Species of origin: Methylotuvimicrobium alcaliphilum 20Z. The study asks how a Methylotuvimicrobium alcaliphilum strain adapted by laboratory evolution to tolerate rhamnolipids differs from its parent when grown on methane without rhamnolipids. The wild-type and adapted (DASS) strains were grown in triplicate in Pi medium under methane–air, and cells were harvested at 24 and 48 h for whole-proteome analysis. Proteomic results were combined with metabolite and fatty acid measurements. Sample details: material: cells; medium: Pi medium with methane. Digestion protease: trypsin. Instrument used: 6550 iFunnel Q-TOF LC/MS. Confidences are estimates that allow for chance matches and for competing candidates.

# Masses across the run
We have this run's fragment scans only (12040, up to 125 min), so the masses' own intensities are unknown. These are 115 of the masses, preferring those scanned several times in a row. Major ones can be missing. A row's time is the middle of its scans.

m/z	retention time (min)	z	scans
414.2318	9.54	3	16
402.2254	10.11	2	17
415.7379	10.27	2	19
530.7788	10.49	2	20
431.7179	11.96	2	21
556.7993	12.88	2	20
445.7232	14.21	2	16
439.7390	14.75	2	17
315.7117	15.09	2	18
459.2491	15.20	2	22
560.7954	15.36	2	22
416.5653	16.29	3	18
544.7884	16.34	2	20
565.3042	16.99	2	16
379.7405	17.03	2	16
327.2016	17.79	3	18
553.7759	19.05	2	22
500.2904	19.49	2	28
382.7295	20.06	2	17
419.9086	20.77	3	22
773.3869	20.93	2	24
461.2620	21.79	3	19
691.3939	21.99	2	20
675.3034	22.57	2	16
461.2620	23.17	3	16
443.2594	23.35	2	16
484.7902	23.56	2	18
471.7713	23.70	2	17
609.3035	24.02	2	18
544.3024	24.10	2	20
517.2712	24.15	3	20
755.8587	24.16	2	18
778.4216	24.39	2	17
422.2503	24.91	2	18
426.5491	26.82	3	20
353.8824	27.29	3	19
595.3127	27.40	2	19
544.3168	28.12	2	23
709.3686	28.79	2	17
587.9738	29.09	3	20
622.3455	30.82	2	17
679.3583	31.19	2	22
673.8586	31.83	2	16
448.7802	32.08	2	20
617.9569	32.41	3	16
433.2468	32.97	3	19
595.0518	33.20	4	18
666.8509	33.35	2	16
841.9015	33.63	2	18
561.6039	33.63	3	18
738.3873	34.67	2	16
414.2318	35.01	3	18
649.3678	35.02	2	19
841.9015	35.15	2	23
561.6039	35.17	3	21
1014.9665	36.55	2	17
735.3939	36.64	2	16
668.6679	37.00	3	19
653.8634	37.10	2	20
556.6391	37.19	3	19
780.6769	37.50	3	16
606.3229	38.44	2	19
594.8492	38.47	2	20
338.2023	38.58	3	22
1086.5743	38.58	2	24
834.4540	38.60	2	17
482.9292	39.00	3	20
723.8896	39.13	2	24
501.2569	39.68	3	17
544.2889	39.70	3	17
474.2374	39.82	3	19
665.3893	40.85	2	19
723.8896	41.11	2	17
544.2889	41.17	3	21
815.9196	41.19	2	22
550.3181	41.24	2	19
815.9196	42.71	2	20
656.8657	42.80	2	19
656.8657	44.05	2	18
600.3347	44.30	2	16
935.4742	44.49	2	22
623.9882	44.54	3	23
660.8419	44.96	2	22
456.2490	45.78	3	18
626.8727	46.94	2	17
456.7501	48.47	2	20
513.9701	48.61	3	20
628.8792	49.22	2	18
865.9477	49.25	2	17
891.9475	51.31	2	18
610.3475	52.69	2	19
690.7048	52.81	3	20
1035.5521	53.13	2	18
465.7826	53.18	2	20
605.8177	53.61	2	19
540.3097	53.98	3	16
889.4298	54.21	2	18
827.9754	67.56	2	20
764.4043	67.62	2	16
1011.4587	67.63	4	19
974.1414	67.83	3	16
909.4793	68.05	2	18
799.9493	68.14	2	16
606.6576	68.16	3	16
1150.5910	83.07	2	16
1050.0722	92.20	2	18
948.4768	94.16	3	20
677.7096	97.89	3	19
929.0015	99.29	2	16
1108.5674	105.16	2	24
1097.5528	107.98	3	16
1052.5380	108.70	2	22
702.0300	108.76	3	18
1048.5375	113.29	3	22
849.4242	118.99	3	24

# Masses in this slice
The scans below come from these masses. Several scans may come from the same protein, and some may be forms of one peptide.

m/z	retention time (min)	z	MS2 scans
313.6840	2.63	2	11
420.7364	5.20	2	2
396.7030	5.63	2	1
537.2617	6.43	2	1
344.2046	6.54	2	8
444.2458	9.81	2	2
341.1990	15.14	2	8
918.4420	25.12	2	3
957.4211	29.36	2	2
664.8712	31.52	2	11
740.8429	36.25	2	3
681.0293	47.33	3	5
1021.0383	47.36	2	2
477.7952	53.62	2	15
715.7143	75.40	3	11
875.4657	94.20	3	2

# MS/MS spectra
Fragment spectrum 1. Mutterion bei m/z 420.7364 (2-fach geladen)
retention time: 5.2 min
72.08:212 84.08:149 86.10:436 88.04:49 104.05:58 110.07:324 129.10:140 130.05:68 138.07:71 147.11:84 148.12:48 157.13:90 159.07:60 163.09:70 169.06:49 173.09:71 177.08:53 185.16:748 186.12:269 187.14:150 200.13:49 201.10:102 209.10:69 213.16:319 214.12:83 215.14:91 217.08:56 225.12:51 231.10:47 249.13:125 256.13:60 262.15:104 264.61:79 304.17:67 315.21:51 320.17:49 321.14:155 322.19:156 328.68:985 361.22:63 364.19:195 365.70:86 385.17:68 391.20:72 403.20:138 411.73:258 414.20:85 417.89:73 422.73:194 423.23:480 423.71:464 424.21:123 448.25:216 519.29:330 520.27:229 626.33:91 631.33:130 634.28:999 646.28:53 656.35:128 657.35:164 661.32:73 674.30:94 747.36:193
Annotation: y6++ (328.68); imm L/I (86.10); y5 (519.29); imm H (110.07); parent-H2O++ (411.73); y4 (448.25); imm V (72.08); y7++ (364.19); b3 (322.19); y6 (656.35); y2 (262.15); a2 (157.13); b3-H2O (304.17); y3 (361.22)
Top hit: LAHASVSR
Reliability: secure, 99%
Other candidates: none found

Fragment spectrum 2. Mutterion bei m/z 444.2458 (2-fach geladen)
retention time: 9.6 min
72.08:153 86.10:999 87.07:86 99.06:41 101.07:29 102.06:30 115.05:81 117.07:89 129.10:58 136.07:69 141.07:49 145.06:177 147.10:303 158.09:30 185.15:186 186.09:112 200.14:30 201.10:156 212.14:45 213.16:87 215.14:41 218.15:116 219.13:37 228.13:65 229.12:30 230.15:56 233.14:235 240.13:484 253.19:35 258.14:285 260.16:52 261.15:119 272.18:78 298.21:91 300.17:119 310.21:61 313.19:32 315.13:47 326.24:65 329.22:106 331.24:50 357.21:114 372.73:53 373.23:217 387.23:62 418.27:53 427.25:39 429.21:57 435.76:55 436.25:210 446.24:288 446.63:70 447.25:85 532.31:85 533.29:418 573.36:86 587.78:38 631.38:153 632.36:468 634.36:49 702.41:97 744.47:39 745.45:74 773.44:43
Annotation: imm L/I (86.10); y2 (218.15); b3 (186.09); y6 (702.41); LIA internal (298.21); y5 (573.36); b2 (115.05); y7++ (387.23); y1-H2O (129.10); y3 (331.24); b4 (315.13); y7 (773.44); a3 (158.09); imm E (102.06)
Top hit: GGAEELIAK
Reliability: secure, 99%
Other candidates: none found
Likely co-fragmented peptide: GSLVNGTIK (2+, m/z 444.76): b2 (145.06); b3 (258.14); b4 (357.21); y4 (418.27); y5 (532.31); y6 (631.38); y7 (744.47)

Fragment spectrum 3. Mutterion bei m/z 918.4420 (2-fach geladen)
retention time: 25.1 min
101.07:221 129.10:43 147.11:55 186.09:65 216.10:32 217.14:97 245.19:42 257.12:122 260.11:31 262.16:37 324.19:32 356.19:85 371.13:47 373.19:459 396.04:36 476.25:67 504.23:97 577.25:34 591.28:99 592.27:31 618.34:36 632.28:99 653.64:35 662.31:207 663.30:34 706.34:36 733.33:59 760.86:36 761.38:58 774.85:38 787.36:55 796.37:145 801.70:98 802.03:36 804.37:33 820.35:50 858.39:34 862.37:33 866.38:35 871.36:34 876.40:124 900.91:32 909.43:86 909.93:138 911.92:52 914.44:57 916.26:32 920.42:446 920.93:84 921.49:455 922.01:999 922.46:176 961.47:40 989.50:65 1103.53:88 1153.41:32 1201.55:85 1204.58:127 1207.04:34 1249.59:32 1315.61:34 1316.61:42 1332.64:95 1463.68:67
Annotation: b3 (373.19); imm Q (101.07); y7 (662.31); y15++ (796.37); parent-NH3++ (909.93); y12 (1204.58); y9 (876.40); b5 (632.28); y6 (591.28); b4 (504.23); a2 (217.14); y13 (1332.64); y11 (1103.53); parent-H2O++ (909.43); y14 (1463.68); y5 (476.25); y10 (989.50); b6 (733.33); y8 (761.38); y1 (147.11); y15-H2O++ (787.36); y1-H2O (129.10); y13-NH3 13C (1316.61); y9-H2O (858.39); y13-NH3 (1315.61); SGA internal (216.10)
Top hit: MIQMQTNLDVADNSGAK
Reliability: probable, 90%
Other candidates: none found

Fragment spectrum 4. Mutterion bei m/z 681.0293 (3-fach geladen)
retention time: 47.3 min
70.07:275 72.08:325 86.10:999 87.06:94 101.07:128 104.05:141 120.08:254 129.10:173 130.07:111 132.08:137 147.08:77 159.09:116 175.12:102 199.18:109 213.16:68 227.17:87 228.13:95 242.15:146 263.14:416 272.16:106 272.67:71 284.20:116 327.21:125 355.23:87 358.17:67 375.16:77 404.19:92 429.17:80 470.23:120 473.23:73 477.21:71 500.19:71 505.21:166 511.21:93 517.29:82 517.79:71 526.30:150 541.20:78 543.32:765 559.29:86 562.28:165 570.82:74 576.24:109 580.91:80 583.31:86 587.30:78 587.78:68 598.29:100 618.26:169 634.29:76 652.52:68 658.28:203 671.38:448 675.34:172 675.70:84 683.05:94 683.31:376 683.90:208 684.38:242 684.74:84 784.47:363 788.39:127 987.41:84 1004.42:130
Annotation: imm L/I (86.10); y5 (543.32); y6 (671.38); y7 (784.47); imm V (72.08); imm P (70.07); imm F (120.08); y12++ (683.90); b7-NH3 (658.28); b5 (505.21); y5-NH3 (526.30); QL internal (242.15); imm Q (101.07); b8 (788.39); LNNQ internal (470.23); AVI internal (284.20); IL-CO internal (199.18); b6 (576.24); y5++ (272.16); y1 (175.12); LN internal (228.13); imm N (87.06); IL internal (227.17); AAVI internal (355.23); y10++ (570.82); a5 (477.21)
Top hit: FDGNAAVILNNQLQPLGTR
Reliability: secure, 99%
Other candidates: none found

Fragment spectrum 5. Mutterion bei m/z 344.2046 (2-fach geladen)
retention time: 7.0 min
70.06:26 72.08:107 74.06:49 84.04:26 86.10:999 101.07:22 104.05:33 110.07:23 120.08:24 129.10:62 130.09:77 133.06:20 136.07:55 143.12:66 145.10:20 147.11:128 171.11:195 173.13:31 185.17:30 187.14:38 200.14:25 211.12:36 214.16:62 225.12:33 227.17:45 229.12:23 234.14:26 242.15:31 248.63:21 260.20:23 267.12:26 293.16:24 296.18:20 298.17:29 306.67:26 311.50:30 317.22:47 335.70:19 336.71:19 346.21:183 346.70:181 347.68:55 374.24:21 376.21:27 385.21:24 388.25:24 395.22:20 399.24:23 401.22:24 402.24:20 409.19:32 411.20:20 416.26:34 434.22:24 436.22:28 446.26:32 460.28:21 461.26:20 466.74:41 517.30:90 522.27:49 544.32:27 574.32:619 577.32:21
Annotation: imm L/I (86.10); y6 (574.32); b2 (171.11); y1 (147.11); y5 (517.30); a2 (143.12); y1-H2O (129.10); y3 (317.22); y4 (446.26); b3 (242.15); imm E-H2O (84.04); y2 (260.20)
Top hit: LGAEGIK
Reliability: secure, 99%
Other candidates: none found

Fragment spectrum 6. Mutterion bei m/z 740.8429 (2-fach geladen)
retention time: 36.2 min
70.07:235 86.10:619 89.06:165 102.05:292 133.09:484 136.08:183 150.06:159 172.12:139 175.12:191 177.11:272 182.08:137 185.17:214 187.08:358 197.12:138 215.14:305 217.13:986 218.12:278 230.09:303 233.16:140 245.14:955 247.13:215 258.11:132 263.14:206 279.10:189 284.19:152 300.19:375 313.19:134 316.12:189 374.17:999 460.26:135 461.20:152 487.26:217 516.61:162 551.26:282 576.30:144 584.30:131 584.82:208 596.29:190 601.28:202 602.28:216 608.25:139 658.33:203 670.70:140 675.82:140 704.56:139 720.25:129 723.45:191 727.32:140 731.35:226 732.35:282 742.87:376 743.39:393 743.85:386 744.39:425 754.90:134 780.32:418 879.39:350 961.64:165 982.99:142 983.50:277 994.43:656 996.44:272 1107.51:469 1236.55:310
Annotation: b3 (374.17); a2 (217.13); b2 (245.14); y8 (994.43); imm L/I (86.10); y9 (1107.51); y6 (780.32); y7 (879.39); y10 (1236.55); imm E (102.05); y4 (551.26); b4 (487.26); b5 (602.28); y1 (175.12)
Top hit: MLEIDVDNFNDR
Reliability: probable, 90%
Other candidates: none found

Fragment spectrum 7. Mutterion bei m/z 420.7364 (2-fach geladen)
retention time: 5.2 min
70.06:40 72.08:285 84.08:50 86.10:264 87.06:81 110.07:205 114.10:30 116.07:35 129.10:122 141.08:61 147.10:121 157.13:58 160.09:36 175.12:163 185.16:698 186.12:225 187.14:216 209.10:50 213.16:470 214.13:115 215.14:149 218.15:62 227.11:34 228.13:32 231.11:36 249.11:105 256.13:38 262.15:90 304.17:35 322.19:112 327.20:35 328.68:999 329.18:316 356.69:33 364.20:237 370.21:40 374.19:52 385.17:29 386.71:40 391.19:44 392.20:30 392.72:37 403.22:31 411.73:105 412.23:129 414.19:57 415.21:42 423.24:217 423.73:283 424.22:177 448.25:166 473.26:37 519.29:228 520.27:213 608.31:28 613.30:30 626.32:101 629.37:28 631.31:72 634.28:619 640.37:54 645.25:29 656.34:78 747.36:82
The same precursor as scan 1 and at about the same time. The peaks in common include that scan's b3, y2, y4, y5, y6 and y7++.
Annotation: imm V (72.08); imm L/I (86.10); y7++ (364.20); y5 (519.29); imm H (110.07); y4 (448.25); y1 (175.12); parent-NH3++ (412.23); b3 (322.19); parent-H2O++ (411.73); y2 (262.15); y6 (656.34); a2 (157.13); b3-H2O (304.17)
Top hit: LAHASVSR
Reliability: secure, 99%
Other candidates: none found

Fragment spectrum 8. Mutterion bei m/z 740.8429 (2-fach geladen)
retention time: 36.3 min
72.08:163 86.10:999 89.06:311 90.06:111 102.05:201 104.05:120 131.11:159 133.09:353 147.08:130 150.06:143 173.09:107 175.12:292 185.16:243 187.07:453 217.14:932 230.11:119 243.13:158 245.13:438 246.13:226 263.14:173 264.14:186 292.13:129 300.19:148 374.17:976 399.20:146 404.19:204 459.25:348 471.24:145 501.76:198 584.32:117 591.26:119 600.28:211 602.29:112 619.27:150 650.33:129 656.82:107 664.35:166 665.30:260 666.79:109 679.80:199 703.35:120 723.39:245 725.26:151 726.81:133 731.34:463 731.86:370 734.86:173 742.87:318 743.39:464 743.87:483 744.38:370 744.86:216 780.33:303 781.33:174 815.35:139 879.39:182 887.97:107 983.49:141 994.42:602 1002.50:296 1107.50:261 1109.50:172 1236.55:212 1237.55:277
Same precursor as scan 6 and at about the same time. The peaks in common include scan 6's b3, b5, y1, y6, y7, y8, y9 and y10.
Annotation: imm L/I (86.10); b3 (374.17); a2 (217.14); y8 (994.42); b2 (245.13); y6 (780.33); y1 (175.12); y10 13C (1237.55); y9 (1107.50); y5 (665.30); y10 (1236.55); y3 (404.19); imm E (102.05); y7 (879.39); imm V (72.08); LEID internal (471.24); imm M (104.05); b5 (602.29)
Top hit: MLEIDVDNFNDR
Reliability: probable, 90%
Other candidates: none found

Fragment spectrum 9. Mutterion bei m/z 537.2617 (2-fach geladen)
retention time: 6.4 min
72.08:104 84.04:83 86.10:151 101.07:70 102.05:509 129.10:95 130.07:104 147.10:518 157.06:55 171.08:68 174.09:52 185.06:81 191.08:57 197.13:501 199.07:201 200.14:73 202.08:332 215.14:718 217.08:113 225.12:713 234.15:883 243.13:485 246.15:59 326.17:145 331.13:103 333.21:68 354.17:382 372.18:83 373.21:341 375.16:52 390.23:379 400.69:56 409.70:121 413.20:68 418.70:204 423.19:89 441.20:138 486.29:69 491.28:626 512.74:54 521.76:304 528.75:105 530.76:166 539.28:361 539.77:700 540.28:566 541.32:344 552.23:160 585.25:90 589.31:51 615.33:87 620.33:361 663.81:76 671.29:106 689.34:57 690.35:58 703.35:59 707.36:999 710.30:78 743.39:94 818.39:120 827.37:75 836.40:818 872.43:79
Annotation: imm E (102.05); y3 (373.21); b2 (202.08); imm L/I (86.10); parent-NH3++ (528.75); b3 (331.13); y1-H2O (129.10); y6 (743.39); y5 (615.33); imm E-H2O (84.04); b2-NH3 (185.06); y7 (872.43); imm Q (101.07); y4 (486.29); a2 (174.09)
Top hit: SNEQELPEK
Reliability: probable, 90%
Other candidates: none found

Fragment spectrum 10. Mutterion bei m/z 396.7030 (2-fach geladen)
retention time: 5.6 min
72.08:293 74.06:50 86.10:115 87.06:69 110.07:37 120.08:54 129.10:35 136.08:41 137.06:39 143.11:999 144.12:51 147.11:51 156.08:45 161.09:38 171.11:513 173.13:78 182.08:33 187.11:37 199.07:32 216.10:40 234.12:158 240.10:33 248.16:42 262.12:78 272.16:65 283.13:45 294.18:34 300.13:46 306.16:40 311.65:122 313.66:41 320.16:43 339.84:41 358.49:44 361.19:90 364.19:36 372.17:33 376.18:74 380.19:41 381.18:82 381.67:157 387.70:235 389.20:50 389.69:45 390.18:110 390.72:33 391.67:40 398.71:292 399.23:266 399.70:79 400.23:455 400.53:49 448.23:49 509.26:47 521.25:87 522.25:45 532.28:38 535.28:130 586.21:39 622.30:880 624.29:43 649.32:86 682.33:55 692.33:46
Annotation: y5 (622.30); b2 (171.11); imm V (72.08); parent-H2O++ (387.70); y5++ (311.65); y3-NH3 (390.18); y6++ (361.19); y4 (521.25); imm N (87.06); b3 (272.16); imm T (74.06); y3-H2O (389.20); y2 (306.16)
Top hit: AVTNTMR
Reliability: favoured, 80%
Other candidates: anything else (outside chance, 20%)

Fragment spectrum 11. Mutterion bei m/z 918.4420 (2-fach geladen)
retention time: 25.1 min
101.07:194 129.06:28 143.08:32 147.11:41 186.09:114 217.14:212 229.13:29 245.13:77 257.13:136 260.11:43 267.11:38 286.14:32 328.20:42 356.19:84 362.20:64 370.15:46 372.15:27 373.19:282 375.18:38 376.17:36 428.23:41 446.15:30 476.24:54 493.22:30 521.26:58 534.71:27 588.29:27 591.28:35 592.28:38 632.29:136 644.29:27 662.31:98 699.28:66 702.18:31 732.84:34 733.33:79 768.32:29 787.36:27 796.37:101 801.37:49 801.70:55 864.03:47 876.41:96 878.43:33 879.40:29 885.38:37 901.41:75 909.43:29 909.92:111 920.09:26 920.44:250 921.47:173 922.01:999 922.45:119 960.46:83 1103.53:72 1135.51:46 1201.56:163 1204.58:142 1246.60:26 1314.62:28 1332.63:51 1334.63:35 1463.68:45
The same precursor as scan 3 and at about the same time. Shared peaks include scan 3's y6, y7, y9, y11, y12, y13, y14 and y15++.
Annotation: b3 (373.19); a2 (217.14); imm Q (101.07); y12 (1204.58); b5 (632.29); parent-NH3++ (909.92); y15++ (796.37); y7 (662.31); y9 (876.41); b8 (960.46); b6 (733.33); b2 (245.13); y11 (1103.53); y4 (362.20); y5 (476.24); y13 (1332.63); y14 (1463.68); y1 (147.11); y6 (591.28); parent-H2O++ (909.43); y13-H2O (1314.62); y15-H2O++ (787.36)
Top hit: MIQMQTNLDVADNSGAK
Reliability: probable, 90%
Other candidates: none found

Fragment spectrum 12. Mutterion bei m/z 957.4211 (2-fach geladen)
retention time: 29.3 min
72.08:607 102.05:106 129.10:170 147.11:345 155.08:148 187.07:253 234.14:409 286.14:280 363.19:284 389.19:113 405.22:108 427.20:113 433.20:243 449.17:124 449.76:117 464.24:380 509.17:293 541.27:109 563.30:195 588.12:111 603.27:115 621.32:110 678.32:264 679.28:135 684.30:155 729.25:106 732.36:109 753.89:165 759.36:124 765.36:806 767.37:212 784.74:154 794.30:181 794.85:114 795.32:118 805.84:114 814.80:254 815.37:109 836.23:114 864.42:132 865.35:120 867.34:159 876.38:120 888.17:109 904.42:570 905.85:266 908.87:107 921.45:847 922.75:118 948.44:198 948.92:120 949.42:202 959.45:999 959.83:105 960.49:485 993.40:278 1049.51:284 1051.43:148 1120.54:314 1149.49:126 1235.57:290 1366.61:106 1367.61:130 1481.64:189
Annotation: y9 (921.45); y7 (765.36); imm V (72.08); y9-NH3 (904.42); y2 (234.14); y4 (464.24); y1 (147.11); y11 (1120.54); FDMD internal (509.17); y12 (1235.57); y3 (363.19); y10 (1049.51); b3 (286.14); b9 (993.40); y6 (678.32); b2 (187.07); b4 (433.20); parent-NH3++ 13C (949.42); parent-H2O++ (948.44); y5 (563.30); y14 (1481.64); b7 (794.30); b6 (679.28); y8 (864.42); y13 13C (1367.61); b11 (1149.49); parent-NH3++ (948.92); b8 (865.35); y15-H2O++ (805.84); imm E (102.05); y13 (1366.61)
Top hit: GEVFDMDAQGVSDVTESK
Reliability: secure, 99%
Other candidates: none found

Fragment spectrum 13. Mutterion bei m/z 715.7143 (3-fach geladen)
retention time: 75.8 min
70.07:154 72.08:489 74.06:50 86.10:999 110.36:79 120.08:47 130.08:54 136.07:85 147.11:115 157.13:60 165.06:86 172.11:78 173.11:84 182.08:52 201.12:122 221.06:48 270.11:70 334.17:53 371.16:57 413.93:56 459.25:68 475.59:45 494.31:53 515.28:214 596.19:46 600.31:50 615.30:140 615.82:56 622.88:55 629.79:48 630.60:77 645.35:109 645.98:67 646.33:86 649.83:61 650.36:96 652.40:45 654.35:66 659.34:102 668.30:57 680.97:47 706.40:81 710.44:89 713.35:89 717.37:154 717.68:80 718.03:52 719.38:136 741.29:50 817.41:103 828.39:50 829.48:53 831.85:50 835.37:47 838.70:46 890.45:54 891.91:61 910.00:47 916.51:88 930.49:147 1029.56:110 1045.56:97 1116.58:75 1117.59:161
Annotation: imm L/I (86.10); imm V (72.08); b9++ (515.28); imm P (70.07); b8 (930.49); SI internal (201.12); y1 (147.11); b9 (1029.56); y5 (645.35); b7 (817.41); y9 (1045.56); y8 (916.51); imm Y (136.07); y10 (1116.58); b6 (654.35); b12-H2O++ (649.83); y1-NH3 (130.08); y7 (829.48)
Top hit: KPELDAYLVAESIAQQLEK
Reliability: secure, 99%
Other candidates: none found

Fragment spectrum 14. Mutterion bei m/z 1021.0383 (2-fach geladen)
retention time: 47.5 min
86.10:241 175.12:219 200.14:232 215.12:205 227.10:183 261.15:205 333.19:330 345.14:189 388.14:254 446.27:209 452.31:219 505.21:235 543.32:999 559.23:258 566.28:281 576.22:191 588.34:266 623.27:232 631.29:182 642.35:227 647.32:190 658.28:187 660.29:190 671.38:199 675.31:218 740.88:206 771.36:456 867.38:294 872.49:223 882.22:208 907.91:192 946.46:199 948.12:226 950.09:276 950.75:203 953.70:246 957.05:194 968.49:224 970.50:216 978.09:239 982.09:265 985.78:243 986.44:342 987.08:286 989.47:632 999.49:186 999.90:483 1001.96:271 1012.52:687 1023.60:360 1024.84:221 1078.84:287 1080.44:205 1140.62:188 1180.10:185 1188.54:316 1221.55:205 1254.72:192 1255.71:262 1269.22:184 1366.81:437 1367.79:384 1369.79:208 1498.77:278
The same neutral mass as scan 4, in a different charge state and at about the same time. Shared peaks include that scan's b5, y1, y5 and y6.
Annotation: y5 (543.32); parent-NH3++ (1012.52); b8-NH3 (771.36); y3 (333.19); b14 (1498.77); imm L/I (86.10); b5 (505.21); y1 (175.12); b7 (675.31); y4 (446.27); y6 (671.38); a7 (647.32); y10 (1140.62); b7-NH3 (658.28)
Top hit: FDGNAAVILNNQLQPLGTR
Reliability: probable, 90%
Other candidates: none found

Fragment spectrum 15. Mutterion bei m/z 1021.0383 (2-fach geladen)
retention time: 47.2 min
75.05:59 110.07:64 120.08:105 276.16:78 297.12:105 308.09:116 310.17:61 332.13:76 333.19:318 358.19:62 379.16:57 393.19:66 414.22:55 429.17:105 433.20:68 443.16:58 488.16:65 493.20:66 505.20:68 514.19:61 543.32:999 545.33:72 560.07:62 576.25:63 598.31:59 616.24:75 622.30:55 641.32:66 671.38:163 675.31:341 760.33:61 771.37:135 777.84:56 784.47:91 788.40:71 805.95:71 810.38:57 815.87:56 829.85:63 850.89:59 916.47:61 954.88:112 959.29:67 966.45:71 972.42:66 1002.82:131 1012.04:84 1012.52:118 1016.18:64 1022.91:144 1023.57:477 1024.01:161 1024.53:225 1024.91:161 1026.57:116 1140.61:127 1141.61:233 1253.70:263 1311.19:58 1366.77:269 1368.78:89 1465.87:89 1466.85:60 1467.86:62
Same precursor as scan 14 and at about the same time. Shared peaks include that scan's b5, b7, y3, y5, y6 and y10.
Annotation: y5 (543.32); b7 (675.31); y3 (333.19); y12 (1366.77); y11 (1253.70); y6 (671.38); b8-NH3 (771.37); y10 (1140.61); parent-NH3++ (1012.52); y9 (1026.57); y7 (784.47); y13 (1465.87); parent-H2O++ (1012.04); y2 (276.16); b8 (788.40); b5 (505.20); b6 (576.25)
Top hit: FDGNAAVILNNQLQPLGTR
Reliability: secure, 99%
Other candidates: none found

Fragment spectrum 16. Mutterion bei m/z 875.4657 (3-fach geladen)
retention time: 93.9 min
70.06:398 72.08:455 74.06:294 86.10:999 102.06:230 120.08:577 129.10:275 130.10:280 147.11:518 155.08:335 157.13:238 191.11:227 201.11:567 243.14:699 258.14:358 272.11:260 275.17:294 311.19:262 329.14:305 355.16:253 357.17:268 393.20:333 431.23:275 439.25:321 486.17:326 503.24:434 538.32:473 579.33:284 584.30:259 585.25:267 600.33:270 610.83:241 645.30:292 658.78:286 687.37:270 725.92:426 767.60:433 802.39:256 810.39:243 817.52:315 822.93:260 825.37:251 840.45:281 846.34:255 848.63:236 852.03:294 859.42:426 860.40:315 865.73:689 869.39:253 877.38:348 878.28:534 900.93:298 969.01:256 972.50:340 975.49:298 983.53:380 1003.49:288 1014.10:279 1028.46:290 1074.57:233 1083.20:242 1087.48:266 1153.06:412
Annotation: imm L/I (86.10); y4-H2O++ (243.14); y1 (147.11); b5-H2O (538.32); imm V (72.08); y8 (859.42); imm P (70.06); y2-NH3 (258.14); y9 (972.50); b4-H2O (439.25); y2 (275.17); y1-H2O (129.10); y6 (687.37); y5 (600.33); y7 (802.39); a1 (102.06)
Top hit: ELLTVVDSLELGLQAAIGDSPEVQK
Reliability: probable, 90%
Other candidates: none found

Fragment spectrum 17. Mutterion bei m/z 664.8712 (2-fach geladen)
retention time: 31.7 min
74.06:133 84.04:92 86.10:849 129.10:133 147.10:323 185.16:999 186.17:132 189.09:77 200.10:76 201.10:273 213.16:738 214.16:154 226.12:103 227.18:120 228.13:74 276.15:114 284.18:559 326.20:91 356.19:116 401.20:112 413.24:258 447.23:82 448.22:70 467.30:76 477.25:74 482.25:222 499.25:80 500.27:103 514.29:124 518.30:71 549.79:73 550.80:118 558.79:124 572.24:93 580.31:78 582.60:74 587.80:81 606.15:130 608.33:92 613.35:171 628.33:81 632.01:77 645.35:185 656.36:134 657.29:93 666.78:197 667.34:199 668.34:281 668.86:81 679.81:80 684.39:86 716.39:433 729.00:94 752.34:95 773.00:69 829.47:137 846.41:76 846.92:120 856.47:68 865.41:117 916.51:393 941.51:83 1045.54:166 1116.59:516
Compared with scan 13, the neutral mass is about 816.39 Da lighter. The peaks in common include that scan's y5, y7, y8, y9 and y10.
Annotation: imm L/I (86.10); b2 (213.16); y10 (1116.59); y6 (716.39); y8 (916.51); b4 (413.24); y5 (645.35); b6 (613.35); y9 (1045.54); y7 (829.47); parent-NH3++ (656.36); y1-H2O (129.10); y10++ (558.79); y2 (276.15); AESI internal (401.20); b5 (500.27); imm E-H2O (84.04); y11++ (608.33); b7 (684.39); y5-NH3 (628.33); QQLE internal (499.25); AQ internal (200.10); y10-H2O++ (549.79)
Top hit: LVAESIAQQLEK
Reliability: secure, 99%
Other candidates: none found

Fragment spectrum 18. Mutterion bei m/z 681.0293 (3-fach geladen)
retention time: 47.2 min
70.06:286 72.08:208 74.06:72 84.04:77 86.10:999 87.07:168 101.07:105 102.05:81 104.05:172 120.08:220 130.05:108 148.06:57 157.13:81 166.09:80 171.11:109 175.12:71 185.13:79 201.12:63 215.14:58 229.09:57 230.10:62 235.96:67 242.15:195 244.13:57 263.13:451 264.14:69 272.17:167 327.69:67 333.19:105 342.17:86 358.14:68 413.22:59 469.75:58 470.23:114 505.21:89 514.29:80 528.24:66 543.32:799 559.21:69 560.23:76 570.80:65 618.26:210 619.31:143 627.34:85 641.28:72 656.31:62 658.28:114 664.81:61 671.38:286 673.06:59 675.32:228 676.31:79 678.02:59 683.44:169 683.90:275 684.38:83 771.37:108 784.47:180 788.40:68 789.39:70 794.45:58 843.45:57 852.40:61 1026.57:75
The same precursor as scan 4 and at about the same time. Shared peaks include scan 4's b8, y1, y5, y5++, y6, y7, y10++ and y12++.
Annotation: imm L/I (86.10); y5 (543.32); y6 (671.38); imm P (70.06); y12++ (683.90); b7 (675.32); imm F (120.08); imm V (72.08); QL internal (242.15); y7 (784.47); y5++ (272.17); LNNQ internal (470.23); b7-NH3 (658.28); b8-NH3 (771.37); y3 (333.19); b5 (505.21); LNN internal (342.17); y11++ (627.34); imm Q-NH3 (84.04); y9 (1026.57); imm T (74.06); y1 (175.12); b6-NH3 (559.21); b8 (788.40); y10++ (570.80); NN internal (229.09)
Top hit: FDGNAAVILNNQLQPLGTR
Reliability: secure, 99%
Other candidates: none found

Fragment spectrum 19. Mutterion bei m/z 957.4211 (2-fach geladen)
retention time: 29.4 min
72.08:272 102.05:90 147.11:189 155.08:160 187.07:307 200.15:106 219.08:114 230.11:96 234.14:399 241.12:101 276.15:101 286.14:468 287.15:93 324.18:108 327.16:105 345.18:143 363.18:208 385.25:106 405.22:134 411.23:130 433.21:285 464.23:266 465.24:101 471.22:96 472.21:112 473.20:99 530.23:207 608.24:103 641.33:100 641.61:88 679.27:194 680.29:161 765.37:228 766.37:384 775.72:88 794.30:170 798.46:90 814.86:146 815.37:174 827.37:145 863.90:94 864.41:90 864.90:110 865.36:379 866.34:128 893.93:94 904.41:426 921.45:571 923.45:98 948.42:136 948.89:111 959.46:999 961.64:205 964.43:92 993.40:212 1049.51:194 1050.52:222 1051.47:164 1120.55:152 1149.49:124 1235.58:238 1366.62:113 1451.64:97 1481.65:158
The same precursor as scan 12 and at about the same time. The peaks in common include that scan's y4, y7, y9, y10, y11, y12, y13 and y14.
Annotation: y9 (921.45); b3 (286.14); y9-NH3 (904.41); y2 (234.14); b2 (187.07); b4 (433.21); imm V (72.08); y4 (464.23); y12 (1235.58); y7 (765.37); b9 (993.40); y3 (363.18); b5-H2O (530.23); b6 (679.27); y10 (1049.51); y1 (147.11); b7 (794.30); y14 (1481.65); y11 (1120.55); y15++ (814.86); y3-H2O (345.18); parent-H2O++ (948.42); b11 (1149.49); y13 (1366.62); imm E (102.05)
Top hit: GEVFDMDAQGVSDVTESK
Reliability: secure, 99%
Other candidates: none found

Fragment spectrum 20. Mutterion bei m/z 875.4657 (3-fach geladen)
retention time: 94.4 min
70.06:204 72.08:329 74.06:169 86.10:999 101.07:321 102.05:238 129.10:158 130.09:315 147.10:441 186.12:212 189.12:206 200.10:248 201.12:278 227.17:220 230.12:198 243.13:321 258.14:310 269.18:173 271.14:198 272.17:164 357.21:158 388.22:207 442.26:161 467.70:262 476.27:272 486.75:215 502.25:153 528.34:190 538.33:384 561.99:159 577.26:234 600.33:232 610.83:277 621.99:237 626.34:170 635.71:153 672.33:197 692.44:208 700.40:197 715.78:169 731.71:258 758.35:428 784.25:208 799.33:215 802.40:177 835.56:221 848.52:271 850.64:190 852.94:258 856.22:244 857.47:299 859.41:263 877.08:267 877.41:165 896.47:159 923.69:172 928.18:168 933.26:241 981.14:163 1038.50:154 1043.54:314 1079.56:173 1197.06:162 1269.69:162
Same precursor as scan 16. The peaks in common include scan 16's y5, y7 and y8.
Annotation: imm L/I (86.10); b5-H2O (538.33); imm V (72.08); imm Q (101.07); b2 (243.13); y1-NH3 (130.09); y10 (1043.54); y2-NH3 (258.14); b8 (857.47); y8 (859.41); a1 (102.05); y5 (600.33); y9++ (486.75); imm P (70.06); QAA internal (271.14); y7 (802.40); y1++ (74.06); b12 (1269.69); y3-NH3 (357.21)
Top hit: ELLTVVDSLELGLQAAIGDSPEVQK
Reliability: probable, 90%
Other candidates: none found

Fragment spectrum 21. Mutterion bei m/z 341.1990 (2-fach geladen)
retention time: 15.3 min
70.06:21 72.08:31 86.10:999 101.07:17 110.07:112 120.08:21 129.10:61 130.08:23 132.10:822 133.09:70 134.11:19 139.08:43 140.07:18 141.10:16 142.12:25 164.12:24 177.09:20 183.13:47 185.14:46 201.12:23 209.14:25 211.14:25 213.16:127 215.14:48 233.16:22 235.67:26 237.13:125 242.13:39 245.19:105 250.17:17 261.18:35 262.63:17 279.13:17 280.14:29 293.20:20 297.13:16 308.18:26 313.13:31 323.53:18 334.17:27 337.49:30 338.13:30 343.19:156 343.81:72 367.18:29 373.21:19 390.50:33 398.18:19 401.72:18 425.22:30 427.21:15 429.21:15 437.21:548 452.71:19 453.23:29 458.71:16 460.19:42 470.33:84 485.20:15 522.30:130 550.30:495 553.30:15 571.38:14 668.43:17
Annotation: none
Top hit: unidentified

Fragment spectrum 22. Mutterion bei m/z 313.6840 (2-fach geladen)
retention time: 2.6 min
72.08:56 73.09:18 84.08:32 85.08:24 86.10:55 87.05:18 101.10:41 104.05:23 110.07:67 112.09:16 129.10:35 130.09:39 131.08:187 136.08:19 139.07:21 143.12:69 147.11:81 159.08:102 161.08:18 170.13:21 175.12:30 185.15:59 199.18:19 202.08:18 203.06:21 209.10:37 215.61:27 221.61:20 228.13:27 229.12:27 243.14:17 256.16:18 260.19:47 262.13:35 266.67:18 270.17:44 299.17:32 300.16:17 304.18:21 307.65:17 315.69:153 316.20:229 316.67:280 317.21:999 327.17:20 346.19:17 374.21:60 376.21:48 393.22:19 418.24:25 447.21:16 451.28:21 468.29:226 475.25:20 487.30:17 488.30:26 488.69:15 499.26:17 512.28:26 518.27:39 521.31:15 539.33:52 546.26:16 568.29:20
Annotation: none
Top hit: unassigned

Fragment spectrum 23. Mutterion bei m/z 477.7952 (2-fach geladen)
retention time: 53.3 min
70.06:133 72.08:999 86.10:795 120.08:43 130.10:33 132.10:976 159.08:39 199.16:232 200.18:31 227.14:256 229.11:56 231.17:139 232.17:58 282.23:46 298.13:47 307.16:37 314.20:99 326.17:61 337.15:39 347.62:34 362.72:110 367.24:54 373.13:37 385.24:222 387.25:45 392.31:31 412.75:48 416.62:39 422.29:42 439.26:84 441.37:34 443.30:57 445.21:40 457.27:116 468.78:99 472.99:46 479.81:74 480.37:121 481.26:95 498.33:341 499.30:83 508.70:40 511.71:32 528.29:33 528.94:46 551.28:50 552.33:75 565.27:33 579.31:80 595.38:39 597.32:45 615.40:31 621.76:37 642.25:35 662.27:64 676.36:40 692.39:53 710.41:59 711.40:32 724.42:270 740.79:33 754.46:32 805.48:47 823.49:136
Annotation: imm V (72.08); y1 (132.10); imm L/I (86.10); b5 (498.33); b7 (724.42); ISLA internal (385.24); y2 (231.17); b8 (823.49); imm P (70.06); y4 (457.27); b3 (314.20); y4-H2O (439.26); PEV internal (326.17); y7-H2O (710.41); b8-H2O (805.48); b6 (595.38); y5 (528.29)
Top hit: IISLAPEVL
Reliability: secure, 99%
Other candidates: none found

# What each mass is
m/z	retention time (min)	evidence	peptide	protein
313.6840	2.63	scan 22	not assigned	-
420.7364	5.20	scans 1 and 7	LAHASVSR	rpsC
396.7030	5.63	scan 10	AVTNTMR (uncertain)	rpsC, if the peptide is right
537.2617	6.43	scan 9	SNEQELPEK	grpE
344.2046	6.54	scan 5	LGAEGIK	rpsC
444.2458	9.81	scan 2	GGAEELIAK	sciH
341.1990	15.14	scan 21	not assigned	-
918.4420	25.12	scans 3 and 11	MIQMQTNLDVADNSGAK	rplN
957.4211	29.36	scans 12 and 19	GEVFDMDAQGVSDVTESK	rpsC
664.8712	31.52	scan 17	LVAESIAQQLEK	rpsC
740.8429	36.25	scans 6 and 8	MLEIDVDNFNDR	sciH
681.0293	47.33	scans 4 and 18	FDGNAAVILNNQLQPLGTR	rplN
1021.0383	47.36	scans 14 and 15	FDGNAAVILNNQLQPLGTR	rplN
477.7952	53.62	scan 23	IISLAPEVL	rplN
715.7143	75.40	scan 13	KPELDAYLVAESIAQQLEK	rpsC
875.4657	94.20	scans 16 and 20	ELLTVVDSLELGLQAAIGDSPEVQK	grpE

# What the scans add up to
- Scans 1, 5, 7, 12, 13, 17 and 19: 5 peptides of Small ribosomal subunit protein uS3 (rpsC, G4STL2). These scans cover residues 47-54, 108-126, 144-150 and 205-222 of its 223 residues. Scan 10 may belong here too.
- Scans 2, 6 and 8: 2 peptides of Cytoplasmic protein,SciH (sciH, G4T2W4). These scans cover residues 60-71 and 138-146 of its 176 residues.
- Scans 3, 4, 11, 14, 15, 18 and 23: 3 peptides of Large ribosomal subunit protein uL14 (rplN, G4STK8). These scans cover residues 1-17, 79-97 and 114-122 of its 122 residues.
- Scans 9, 16 and 20: 2 peptides of Protein GrpE (grpE, G4T2C4). These scans cover residues 2-10 and 99-123 of its 215 residues.